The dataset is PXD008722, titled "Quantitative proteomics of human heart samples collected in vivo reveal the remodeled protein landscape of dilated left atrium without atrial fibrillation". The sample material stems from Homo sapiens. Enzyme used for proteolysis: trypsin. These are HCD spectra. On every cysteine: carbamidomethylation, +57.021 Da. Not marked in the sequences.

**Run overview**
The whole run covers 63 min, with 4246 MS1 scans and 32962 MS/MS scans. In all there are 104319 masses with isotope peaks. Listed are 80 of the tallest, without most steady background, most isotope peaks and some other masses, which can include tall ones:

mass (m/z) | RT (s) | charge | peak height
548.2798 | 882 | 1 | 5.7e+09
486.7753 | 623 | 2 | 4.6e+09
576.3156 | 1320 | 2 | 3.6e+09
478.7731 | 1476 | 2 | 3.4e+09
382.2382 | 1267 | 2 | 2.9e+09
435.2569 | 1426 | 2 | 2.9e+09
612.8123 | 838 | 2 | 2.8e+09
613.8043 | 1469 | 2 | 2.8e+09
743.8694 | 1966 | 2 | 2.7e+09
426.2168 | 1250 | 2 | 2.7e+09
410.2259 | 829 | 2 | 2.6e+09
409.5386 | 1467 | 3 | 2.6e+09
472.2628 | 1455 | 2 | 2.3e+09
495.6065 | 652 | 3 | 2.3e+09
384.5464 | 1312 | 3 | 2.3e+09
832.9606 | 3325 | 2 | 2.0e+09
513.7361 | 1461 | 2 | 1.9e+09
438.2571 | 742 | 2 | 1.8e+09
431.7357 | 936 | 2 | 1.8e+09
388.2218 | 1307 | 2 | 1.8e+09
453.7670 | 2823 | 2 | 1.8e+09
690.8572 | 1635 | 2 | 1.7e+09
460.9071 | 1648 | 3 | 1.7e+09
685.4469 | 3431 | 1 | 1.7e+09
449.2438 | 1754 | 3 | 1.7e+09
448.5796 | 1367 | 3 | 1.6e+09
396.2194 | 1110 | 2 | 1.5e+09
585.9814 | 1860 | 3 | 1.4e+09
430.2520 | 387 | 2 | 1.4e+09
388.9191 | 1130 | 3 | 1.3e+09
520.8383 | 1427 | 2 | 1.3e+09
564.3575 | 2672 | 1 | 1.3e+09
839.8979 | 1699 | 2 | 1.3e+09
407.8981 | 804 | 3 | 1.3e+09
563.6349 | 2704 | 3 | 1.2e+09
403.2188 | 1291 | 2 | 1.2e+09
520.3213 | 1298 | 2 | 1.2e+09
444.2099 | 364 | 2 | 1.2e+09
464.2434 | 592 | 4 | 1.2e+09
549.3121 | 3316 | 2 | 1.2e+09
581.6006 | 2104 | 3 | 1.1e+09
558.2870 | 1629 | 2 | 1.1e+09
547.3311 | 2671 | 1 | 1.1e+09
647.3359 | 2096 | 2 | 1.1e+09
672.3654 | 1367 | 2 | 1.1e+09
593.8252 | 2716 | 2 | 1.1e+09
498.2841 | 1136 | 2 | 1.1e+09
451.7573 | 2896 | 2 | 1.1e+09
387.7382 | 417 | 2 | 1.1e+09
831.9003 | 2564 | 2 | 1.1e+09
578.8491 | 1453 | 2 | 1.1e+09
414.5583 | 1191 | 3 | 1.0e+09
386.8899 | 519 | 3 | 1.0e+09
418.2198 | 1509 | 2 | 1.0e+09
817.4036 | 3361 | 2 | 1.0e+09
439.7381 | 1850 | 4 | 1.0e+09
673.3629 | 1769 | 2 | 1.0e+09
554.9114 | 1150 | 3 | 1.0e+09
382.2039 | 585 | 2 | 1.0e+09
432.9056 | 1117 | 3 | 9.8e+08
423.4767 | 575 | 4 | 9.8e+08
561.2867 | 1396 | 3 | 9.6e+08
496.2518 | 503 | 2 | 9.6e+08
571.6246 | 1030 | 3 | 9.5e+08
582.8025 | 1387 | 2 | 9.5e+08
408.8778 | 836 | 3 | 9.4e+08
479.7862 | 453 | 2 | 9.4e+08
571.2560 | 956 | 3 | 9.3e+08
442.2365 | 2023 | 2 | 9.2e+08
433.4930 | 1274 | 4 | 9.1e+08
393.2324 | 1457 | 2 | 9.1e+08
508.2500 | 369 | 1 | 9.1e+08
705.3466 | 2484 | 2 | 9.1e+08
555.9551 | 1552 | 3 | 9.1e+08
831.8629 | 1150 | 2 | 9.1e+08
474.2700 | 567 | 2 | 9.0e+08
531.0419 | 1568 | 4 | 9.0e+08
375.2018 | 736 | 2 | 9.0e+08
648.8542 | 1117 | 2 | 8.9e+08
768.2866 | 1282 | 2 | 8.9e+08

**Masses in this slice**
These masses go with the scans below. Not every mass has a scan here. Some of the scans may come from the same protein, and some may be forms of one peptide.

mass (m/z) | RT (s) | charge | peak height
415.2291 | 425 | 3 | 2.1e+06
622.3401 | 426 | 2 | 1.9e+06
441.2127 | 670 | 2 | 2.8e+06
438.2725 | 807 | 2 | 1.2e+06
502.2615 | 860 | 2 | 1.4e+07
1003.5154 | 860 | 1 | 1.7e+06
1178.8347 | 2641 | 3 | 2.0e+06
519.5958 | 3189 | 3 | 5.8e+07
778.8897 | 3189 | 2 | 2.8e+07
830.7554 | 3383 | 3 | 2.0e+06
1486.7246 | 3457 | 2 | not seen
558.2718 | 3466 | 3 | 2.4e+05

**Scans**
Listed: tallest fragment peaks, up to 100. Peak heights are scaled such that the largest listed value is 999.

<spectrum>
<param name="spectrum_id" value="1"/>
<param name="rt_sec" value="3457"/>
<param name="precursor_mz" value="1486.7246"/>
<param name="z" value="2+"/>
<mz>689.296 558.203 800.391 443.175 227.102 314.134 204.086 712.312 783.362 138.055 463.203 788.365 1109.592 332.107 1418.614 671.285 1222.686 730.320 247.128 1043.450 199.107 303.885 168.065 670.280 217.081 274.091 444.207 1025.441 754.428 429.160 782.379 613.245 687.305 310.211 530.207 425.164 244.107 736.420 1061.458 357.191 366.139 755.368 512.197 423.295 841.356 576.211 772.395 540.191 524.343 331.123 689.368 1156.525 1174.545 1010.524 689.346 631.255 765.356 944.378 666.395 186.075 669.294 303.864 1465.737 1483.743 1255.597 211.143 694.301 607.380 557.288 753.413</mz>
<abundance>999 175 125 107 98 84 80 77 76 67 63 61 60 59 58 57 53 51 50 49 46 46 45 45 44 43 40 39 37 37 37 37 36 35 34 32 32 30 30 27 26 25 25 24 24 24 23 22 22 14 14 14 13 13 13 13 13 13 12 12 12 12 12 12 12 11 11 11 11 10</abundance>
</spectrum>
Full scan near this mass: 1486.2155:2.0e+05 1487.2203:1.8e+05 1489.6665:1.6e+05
Annotation: 199.107: internal PT, 211.143: internal IP, 217.081: internal SE, 227.102: internal EP, 244.107: b_2, 247.128: y_2, 310.211: internal PIV, 314.134: internal PTD, 331.123: internal SEN, 332.107: internal TDD, 357.191: b_3, 423.295: internal IPIV, 429.160: internal PTDD, 443.175: internal EPTD, 444.207: internal ISEN, 463.203: y_4, 524.343: internal PIVIT, 530.207: internal PTDDT, 558.203: internal PESED, 631.255: internal PTDDTT, 669.294: b_6-H2O, 670.280: b_6-NH3, 671.285: y_6-H2O, 687.305: b_6, 689.296: y_6, 772.395: a_7, 782.379: b_7-H2O, 783.362: b_7-NH3, 788.365: y_7, 800.391: b_7, 1010.524: b_9, 1109.592: b_10, 1222.686: b_11, 1418.614: y_13
Sequence: GWISENIPIVITTEPTDDTTVPESEDL picked at isotope +1 - 0.90
Source protein: Myozenin-2 (MYOZ2, Q9NPC6)

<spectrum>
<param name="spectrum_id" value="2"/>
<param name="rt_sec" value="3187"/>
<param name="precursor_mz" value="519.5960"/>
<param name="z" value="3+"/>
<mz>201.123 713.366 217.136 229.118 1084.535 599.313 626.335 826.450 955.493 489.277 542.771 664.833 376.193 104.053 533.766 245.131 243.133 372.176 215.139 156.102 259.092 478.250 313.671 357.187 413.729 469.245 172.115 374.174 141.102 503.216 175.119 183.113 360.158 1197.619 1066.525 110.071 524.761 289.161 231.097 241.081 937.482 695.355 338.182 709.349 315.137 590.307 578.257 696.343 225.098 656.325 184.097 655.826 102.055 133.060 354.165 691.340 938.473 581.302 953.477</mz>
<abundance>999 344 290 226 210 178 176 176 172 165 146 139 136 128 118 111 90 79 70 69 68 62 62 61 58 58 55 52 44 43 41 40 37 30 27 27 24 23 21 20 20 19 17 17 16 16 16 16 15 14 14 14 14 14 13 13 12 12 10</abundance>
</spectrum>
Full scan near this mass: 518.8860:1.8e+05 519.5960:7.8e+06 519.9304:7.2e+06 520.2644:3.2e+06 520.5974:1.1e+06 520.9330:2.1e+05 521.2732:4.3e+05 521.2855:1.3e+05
Annotation: 102.055: Imm-E, 104.053: Imm-M, 110.071: Imm-H, 175.119: y_1, 201.123: a_2, 215.139: internal LE-CO, 217.136: internal IM-CO, 225.098: internal SH, 229.118: b_2, 231.097: internal EE-CO, 241.081: internal EE-H2O, 243.133: internal LE, 245.131: internal IM, 259.092: internal EE, 289.161: y_2, 313.671: y_5²⁺, 338.182: internal LSH, 354.165: internal LEE-H2O, 357.187: y_6²⁺, 360.158: b_3, 372.176: internal LEE, 374.174: internal MLE, 376.193: y_3, 413.729: y_7²⁺, 469.245: y_8-H2O²⁺, 478.250: y_8²⁺, 489.277: y_4, 503.216: internal MLEE, 533.766: y_9-H2O²⁺, 542.771: y_9²⁺, 590.307: y_10-H2O²⁺, 599.313: y_10²⁺, 626.335: y_5, 655.826: y_11-H2O²⁺, 656.325: y_11-NH3²⁺, 664.833: y_11²⁺, 695.355: y_6-H2O, 696.343: y_6-NH3, 713.366: y_6, 826.450: y_7, 937.482: y_8-H2O, 938.473: y_8-NH3, 955.493: y_8, 1066.525: y_9-H2O, 1084.535: y_9, 1197.619: y_10
Sequence: DIMLEELSHLSNR - 0.99
Source protein: Myozenin-2 (MYOZ2, Q9NPC6)

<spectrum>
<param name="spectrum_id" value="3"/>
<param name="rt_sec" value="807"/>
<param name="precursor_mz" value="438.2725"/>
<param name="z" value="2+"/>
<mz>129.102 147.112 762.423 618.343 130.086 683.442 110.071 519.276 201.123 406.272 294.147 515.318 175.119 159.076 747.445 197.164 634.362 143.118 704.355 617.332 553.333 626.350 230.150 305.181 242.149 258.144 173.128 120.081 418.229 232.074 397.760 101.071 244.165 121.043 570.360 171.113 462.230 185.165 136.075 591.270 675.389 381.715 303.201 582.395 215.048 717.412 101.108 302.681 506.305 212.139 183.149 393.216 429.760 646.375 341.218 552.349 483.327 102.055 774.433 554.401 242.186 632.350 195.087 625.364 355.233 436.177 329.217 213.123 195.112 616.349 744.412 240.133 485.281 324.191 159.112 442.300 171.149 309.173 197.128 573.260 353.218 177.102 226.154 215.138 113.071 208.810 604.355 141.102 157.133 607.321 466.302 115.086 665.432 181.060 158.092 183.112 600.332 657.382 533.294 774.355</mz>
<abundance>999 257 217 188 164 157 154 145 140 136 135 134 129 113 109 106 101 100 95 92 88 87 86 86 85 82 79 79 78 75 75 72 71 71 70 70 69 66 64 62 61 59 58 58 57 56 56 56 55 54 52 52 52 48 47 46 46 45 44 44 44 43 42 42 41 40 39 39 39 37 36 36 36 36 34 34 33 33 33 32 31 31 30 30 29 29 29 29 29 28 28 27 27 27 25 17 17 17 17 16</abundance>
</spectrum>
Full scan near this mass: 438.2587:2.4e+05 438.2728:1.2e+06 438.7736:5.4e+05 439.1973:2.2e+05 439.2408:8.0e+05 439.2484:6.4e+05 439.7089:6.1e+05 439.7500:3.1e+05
Annotation: 101.071: Imm-Q, 101.108: a_1, 129.102: y_1-H2O, 130.086: y_1-NH3, 147.112: y_1, 230.150: y_2-CH4SO, 242.186: b_2, 294.147: y_2, 329.217: y_3-CH4SO, 353.218: b_3-NH3, 393.216: y_3, 406.272: parent-CH4SO²⁺, 429.760: parent-NH3²⁺, 442.300: y_4-CH4SO, 466.302: b_4-NH3, 483.327: b_4, 506.305: y_4, 554.401: a_5, 570.360: y_5-CH4SO, 582.395: b_5, 617.332: y_5-NH3, 634.362: y_5, 665.432: b_6-CH4SO, 683.442: y_6-CH4SO, 747.445: y_6
Sequence: KIQLVM(+15.99)K - 0.99
Source protein: Heat shock 70 kDa protein 4L (HSPA4L, O95757)

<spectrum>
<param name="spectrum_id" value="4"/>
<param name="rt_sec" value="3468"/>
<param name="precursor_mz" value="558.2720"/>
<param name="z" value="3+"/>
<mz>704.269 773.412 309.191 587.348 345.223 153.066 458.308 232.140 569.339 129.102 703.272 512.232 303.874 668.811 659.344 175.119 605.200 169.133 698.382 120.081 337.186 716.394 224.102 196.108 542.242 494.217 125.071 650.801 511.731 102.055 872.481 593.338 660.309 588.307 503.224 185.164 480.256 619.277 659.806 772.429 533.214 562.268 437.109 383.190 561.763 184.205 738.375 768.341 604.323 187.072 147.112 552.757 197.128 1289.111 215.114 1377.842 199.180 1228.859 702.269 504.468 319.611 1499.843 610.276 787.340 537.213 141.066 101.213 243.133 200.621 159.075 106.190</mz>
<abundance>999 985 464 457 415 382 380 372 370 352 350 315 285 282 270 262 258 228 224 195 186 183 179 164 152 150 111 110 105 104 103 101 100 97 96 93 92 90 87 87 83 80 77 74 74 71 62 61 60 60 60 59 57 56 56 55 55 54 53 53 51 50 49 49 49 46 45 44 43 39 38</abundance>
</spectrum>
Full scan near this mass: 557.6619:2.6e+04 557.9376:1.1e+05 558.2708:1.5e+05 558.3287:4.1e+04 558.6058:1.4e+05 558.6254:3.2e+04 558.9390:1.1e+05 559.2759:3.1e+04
Annotation: none
Sequence: no confident match

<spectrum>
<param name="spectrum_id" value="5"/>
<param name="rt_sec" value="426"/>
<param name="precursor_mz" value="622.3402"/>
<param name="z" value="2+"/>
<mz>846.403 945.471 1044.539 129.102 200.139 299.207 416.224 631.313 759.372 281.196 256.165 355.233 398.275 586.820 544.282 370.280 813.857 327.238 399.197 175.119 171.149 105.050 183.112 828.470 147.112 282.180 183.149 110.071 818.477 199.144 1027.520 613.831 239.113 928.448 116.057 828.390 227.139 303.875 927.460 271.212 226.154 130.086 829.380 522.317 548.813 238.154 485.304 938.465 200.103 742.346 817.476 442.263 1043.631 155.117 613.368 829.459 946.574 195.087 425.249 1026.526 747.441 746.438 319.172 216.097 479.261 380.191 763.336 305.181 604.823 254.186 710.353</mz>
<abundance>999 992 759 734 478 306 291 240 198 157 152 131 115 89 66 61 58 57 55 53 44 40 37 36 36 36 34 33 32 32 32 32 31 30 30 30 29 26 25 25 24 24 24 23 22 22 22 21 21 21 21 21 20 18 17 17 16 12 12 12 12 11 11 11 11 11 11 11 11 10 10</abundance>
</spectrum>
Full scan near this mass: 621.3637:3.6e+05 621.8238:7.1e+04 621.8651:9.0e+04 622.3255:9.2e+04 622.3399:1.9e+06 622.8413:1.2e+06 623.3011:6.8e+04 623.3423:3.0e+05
Annotation: 171.149: internal VV-CO, 175.119: y_1, 183.112: b_2-NH3, 199.144: internal VV, 200.139: b_2, 216.097: internal SQ, 271.212: a_3, 281.196: b_3-H2O, 282.180: b_3-NH3, 299.207: b_3, 319.172: y_3, 327.238: internal KVV, 370.280: a_4, 380.191: y_7²⁺, 398.275: b_4, 399.197: y_4-NH3, 416.224: y_4, 485.304: b_5, 544.282: y_5, 586.820: y_11²⁺, 613.368: b_6, 613.831: parent-NH3²⁺, 631.313: y_6, 742.346: y_7-NH3, 759.372: y_7, 828.390: y_8-H2O, 829.380: y_8-NH3, 846.403: y_8, 927.460: y_9-H2O, 928.448: y_9-NH3, 945.471: y_9, 1026.526: y_10-H2O, 1027.520: y_10-NH3, 1044.539: y_10
Sequence: AKVVSQSQPGSR - 0.99
Source protein: Isoform 4 of CLIP-associating protein 1 (CLASP1, Q7Z460-4)

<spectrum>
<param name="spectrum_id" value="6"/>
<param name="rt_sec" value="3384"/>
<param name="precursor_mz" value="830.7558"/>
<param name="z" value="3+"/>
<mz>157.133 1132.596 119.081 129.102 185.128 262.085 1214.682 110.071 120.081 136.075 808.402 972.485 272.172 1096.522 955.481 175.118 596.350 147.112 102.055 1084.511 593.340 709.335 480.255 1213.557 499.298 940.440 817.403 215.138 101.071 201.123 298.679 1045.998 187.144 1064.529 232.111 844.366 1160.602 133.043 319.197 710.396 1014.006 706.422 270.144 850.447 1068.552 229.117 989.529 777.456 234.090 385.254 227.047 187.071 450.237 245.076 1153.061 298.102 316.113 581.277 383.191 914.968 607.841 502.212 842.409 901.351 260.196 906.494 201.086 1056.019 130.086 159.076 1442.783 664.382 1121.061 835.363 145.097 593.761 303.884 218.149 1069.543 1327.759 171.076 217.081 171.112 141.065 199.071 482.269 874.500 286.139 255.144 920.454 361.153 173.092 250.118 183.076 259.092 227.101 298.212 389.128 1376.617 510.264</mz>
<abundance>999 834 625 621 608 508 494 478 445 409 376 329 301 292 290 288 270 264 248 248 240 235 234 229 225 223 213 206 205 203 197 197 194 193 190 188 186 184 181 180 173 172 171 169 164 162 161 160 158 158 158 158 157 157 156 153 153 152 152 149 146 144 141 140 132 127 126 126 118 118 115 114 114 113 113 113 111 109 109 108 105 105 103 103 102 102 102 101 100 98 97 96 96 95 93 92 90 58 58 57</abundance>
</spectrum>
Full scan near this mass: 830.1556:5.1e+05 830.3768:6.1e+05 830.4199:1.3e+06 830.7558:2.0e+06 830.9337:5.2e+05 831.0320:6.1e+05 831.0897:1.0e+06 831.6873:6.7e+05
Annotation: 101.071: Imm-Q, 102.055: Imm-E, 129.102: y_1-H2O, 130.086: y_1-NH3, 147.112: y_1, 157.133: a_2, 185.128: b_2, 187.144: y_3²⁺, 260.196: y_2, 298.212: b_3, 607.841: y_10²⁺, 664.382: y_11²⁺, 850.447: y_14²⁺, 874.500: y_7, 914.968: y_15²⁺, 972.485: y_16²⁺, 989.529: y_8, 1014.006: y_17-CH4SO²⁺, 1045.998: y_17²⁺, 1064.529: y_18-CH4SO²⁺, 1096.522: y_18²⁺, 1121.061: y_19-CH4SO²⁺, 1153.061: y_19²⁺, 1214.682: y_10, 1327.759: y_11, 1442.783: y_12
Sequence: AILTM(+15.99)DEQEDLPKDMLEQLLK picked at isotope +1 - 0.99
Source protein: Disheveled-associated activator of morphogenesis 1 (DAAM1, Q9Y4D1)

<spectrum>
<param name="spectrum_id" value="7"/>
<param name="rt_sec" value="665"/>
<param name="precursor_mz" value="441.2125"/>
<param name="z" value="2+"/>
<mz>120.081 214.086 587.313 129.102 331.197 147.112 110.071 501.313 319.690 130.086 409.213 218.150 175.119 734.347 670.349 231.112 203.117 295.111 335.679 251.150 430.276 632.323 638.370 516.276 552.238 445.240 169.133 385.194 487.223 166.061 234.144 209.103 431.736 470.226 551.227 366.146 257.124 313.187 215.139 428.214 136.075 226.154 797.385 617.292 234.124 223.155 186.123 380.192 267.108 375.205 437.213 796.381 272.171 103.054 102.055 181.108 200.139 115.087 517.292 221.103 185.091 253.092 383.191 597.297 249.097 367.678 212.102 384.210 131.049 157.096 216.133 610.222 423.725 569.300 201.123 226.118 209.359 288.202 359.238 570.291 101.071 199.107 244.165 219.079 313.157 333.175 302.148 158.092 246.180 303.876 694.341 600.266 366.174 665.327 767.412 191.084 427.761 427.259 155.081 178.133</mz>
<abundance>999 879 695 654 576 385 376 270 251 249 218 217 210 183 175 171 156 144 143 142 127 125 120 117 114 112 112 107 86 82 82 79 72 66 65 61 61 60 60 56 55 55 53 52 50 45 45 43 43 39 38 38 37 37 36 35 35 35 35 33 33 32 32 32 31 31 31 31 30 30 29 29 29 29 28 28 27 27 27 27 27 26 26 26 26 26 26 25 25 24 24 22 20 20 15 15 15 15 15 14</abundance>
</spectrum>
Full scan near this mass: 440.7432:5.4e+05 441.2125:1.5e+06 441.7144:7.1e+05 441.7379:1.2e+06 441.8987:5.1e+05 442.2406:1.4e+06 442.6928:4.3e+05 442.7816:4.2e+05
Annotation: 120.081: Imm-F, 129.102: y_1-H2O, 130.086: y_1-NH3, 147.112: y_1, 216.133: y_2-H2O, 231.112: b_2-CH4SO, 234.144: y_2, 257.124: internal AAN, 295.111: b_2, 302.148: b_3-CH4SO, 313.187: y_3-H2O, 331.197: y_3, 335.679: y_7-CH4SO²⁺, 366.146: b_3, 367.678: y_7²⁺, 409.213: parent-CH4SO²⁺, 428.214: y_4-NH3, 445.240: y_4, 516.276: y_5, 551.227: b_5, 569.300: y_6-H2O, 570.291: y_6-NH3, 587.313: y_6, 670.349: y_7-CH4SO, 734.347: y_7
Sequence: FM(+15.99)AANPSK - 0.99
Source protein: Sodium channel protein type 5 subunit alpha (SCN5A, Q14524) (or a close relative)

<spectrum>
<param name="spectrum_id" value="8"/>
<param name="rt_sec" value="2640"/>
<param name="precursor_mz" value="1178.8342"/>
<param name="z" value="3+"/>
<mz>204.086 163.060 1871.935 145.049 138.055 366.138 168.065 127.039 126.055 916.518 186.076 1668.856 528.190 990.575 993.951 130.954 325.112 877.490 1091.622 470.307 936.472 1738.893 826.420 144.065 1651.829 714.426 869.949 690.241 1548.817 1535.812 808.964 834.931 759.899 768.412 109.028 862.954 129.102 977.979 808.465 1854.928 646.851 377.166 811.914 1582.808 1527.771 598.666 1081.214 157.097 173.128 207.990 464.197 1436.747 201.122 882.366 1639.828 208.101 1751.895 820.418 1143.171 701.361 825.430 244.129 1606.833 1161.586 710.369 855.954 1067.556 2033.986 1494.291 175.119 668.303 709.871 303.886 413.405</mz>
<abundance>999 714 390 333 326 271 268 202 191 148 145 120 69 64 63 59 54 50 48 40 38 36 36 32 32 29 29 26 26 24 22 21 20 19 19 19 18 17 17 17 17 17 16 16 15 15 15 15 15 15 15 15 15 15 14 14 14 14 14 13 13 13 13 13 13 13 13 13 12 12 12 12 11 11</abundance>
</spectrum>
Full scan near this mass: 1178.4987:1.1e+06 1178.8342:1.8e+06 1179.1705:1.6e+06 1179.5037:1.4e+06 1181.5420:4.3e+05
Annotation: 129.102: internal GV-CO, 138.055: ox HexNAc fragment, 144.065: ox HexNAc fragment, 157.097: internal GV, 168.065: ox HexNAc-2H2O, 173.128: a_2, 186.076: ox HexNAc-H2O, 201.122: b_2, 204.086: ox HexNAc, 244.129: internal SGV, 366.138: ox HexHexNAc, 377.166: y_4, 464.197: y_5, 470.307: b_4, 528.190: ox Hex2HexNAc, 646.851: b_11²⁺, 709.871: b_13-H2O²⁺, 710.369: b_13-NH3²⁺, 714.426: b_6, 759.899: b_14-NH3²⁺, 768.412: b_14²⁺, 834.931: Y0²⁺, 877.490: b_7, 936.472: Y1²⁺, 990.575: b_8, 1091.622: b_9, 1436.747: b_13, 1535.812: b_14, 1668.856: Y0, 1871.935: Y1
Sequence: TVIRPFYLTN(+1864.63)SSGVD picked at isotope +1 - 0.90
Source protein: Galectin-3-binding protein (LGALS3BP, Q08380)

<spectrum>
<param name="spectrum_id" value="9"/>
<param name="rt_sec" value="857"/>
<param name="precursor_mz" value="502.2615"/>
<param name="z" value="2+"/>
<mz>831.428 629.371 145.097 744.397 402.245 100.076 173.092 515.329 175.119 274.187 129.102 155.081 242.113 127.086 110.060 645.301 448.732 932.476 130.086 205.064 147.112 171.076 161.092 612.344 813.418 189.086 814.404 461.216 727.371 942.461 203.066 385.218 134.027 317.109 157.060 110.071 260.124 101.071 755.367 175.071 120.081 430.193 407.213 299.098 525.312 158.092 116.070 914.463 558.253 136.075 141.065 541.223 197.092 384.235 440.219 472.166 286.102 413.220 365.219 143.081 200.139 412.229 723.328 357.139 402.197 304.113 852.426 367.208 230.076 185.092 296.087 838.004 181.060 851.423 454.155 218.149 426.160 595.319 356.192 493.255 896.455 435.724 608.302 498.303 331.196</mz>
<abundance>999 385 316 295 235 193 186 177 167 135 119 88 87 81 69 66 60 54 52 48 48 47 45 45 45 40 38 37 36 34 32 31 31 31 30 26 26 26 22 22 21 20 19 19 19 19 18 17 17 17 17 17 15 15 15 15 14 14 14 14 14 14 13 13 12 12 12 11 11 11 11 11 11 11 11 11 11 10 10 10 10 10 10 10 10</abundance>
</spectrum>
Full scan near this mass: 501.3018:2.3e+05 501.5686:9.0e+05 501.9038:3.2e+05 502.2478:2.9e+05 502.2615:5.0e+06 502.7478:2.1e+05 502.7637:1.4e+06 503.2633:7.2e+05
Annotation: 101.071: Imm-Q, 145.097: a_2, 155.081: b_2-H2O, 158.092: y_1-NH3, 161.092: internal TS-CO, 171.076: internal TS-H2O, 173.092: b_2, 175.071: internal SD-CO, 175.119: y_1, 189.086: internal TS, 203.066: internal SD, 230.076: internal DN, 242.113: b_3-H2O, 260.124: b_3, 274.187: y_2, 286.102: internal TSD-H2O, 299.098: internal SDN-H2O, 304.113: internal TSD, 317.109: internal SDN, 356.192: internal NLQ, 357.139: b_4-H2O, 384.235: y_3-H2O, 385.218: y_3-NH3, 402.245: y_3, 407.213: y_7-H2O²⁺, 430.193: internal SDNL, 472.166: b_5-NH3, 493.255: parent-H2O²⁺, 498.303: y_4-NH3, 515.329: y_4, 612.344: y_5-NH3, 629.371: y_5, 727.371: y_6-NH3, 744.397: y_6, 813.418: y_7-H2O, 814.404: y_7-NH3, 831.428: y_7, 914.463: y_8-H2O, 932.476: y_8
Sequence: ATSDNLQVR - 0.99
Source protein: Sodium channel protein type 5 subunit alpha (SCN5A, Q14524)

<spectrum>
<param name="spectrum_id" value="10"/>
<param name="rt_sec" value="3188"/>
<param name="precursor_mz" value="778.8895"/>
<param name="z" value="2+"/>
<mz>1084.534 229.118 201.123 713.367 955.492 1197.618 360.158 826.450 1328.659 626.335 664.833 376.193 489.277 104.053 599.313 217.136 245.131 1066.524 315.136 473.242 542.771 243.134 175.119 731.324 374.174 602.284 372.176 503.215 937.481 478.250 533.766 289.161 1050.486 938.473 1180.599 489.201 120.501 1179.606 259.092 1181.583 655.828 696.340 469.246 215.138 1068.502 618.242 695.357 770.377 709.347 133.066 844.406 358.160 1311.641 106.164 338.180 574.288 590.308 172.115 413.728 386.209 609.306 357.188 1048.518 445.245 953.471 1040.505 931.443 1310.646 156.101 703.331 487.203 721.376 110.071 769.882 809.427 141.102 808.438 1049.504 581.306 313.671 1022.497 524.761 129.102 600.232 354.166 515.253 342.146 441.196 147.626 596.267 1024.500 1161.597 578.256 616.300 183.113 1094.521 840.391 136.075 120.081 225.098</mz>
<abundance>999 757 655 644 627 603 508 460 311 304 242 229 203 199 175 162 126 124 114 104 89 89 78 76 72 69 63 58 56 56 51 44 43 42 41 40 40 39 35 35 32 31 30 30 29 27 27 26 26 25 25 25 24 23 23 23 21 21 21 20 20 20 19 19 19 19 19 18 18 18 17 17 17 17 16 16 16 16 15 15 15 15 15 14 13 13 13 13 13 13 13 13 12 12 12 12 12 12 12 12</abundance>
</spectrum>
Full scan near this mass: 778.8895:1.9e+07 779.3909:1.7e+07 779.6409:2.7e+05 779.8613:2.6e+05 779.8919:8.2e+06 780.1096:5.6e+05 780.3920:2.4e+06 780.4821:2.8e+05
The same neutral mass as scan 2, in a different charge state and at about the same time. Shared peaks include that scan's y_7²⁺, y_8, y_8²⁺, y_9, y_9²⁺, y_10, y_10²⁺ and y_11²⁺.
Annotation: 104.053: Imm-M, 110.071: Imm-H, 175.119: y_1, 201.123: a_2, 215.138: internal LE-CO, 217.136: internal IM-CO, 225.098: internal SH, 229.118: b_2, 243.134: internal LE, 245.131: internal IM, 259.092: internal EE, 289.161: y_2, 338.180: internal LSH, 342.146: b_3-H2O, 354.166: internal LEE-H2O, 357.188: y_6²⁺, 360.158: b_3, 372.176: internal LEE, 374.174: internal MLE, 376.193: y_3, 413.728: y_7²⁺, 445.245: a_4, 469.246: y_8-H2O²⁺, 473.242: b_4, 478.250: y_8²⁺, 489.277: y_4, 503.215: internal MLEE, 533.766: y_9-H2O²⁺, 542.771: y_9²⁺, 574.288: a_5, 590.308: y_10-H2O²⁺, 599.313: y_10²⁺, 602.284: b_5, 609.306: y_5-NH3, 626.335: y_5, 655.828: y_11-H2O²⁺, 664.833: y_11²⁺, 695.357: y_6-H2O, 696.340: y_6-NH3, 703.331: a_6, 713.367: y_6, 721.376: y_12²⁺, 731.324: b_6, 769.882: parent-H2O²⁺, 770.377: parent-NH3²⁺, 808.438: y_7-H2O, 809.427: y_7-NH3, 826.450: y_7, 844.406: b_7, 931.443: b_8, 937.481: y_8-H2O, 938.473: y_8-NH3, 955.492: y_8, 1040.505: a_9, 1050.486: b_9-H2O, 1066.524: y_9-H2O, 1068.502: b_9, 1084.534: y_9, 1179.606: y_10-H2O, 1180.599: y_10-NH3, 1181.583: b_10, 1197.618: y_10, 1310.646: y_11-H2O, 1311.641: y_11-NH3, 1328.659: y_11
Sequence: DIMLEELSHLSNR - 0.99
Source protein: Myozenin-2 (MYOZ2, Q9NPC6)

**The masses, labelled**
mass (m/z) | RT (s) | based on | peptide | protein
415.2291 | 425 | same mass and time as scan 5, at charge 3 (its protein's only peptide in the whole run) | AKVVSQSQPGSR | CLASP1 (rests on one peptide)
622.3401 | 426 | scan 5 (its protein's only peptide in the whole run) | AKVVSQSQPGSR | CLASP1 (rests on one peptide)
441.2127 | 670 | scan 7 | FM(+15.99)AANPSK | SCN5A (or a close relative)
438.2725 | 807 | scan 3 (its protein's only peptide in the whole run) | KIQLVM(+15.99)K | HSPA4L (rests on one peptide)
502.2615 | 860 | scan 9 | ATSDNLQVR | SCN5A
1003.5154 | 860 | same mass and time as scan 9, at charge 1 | ATSDNLQVR | SCN5A
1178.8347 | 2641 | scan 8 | TVIRPFYLTN(+1864.63)SSGVD picked at isotope +1 | LGALS3BP
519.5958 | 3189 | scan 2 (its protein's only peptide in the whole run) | DIMLEELSHLSNR | MYOZ2 (rests on one peptide)
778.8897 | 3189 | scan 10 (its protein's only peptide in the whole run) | DIMLEELSHLSNR | MYOZ2 (rests on one peptide)
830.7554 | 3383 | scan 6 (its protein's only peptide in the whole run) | AILTM(+15.99)DEQEDLPKDMLEQLLK picked at isotope +1 | DAAM1 (rests on one peptide)
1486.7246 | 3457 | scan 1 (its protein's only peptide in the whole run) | GWISENIPIVITTEPTDDTTVPESEDL picked at isotope +1 | MYOZ2 (rests on one peptide)
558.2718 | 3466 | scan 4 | unknown | -

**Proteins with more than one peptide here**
- Scans 1, 2 and 10: 2 peptides of Myozenin-2 (MYOZ2, Q9NPC6). These scans cover residues 41-53 and 238-264 of its 264 residues.
- Scans 7 and 9: 2 peptides of Sodium channel protein type 5 subunit alpha (SCN5A, Q14524). These scans cover residues 1879-1886 and 1983-1991 of its 2016 residues. 1 of the peptides could also come from a close relative.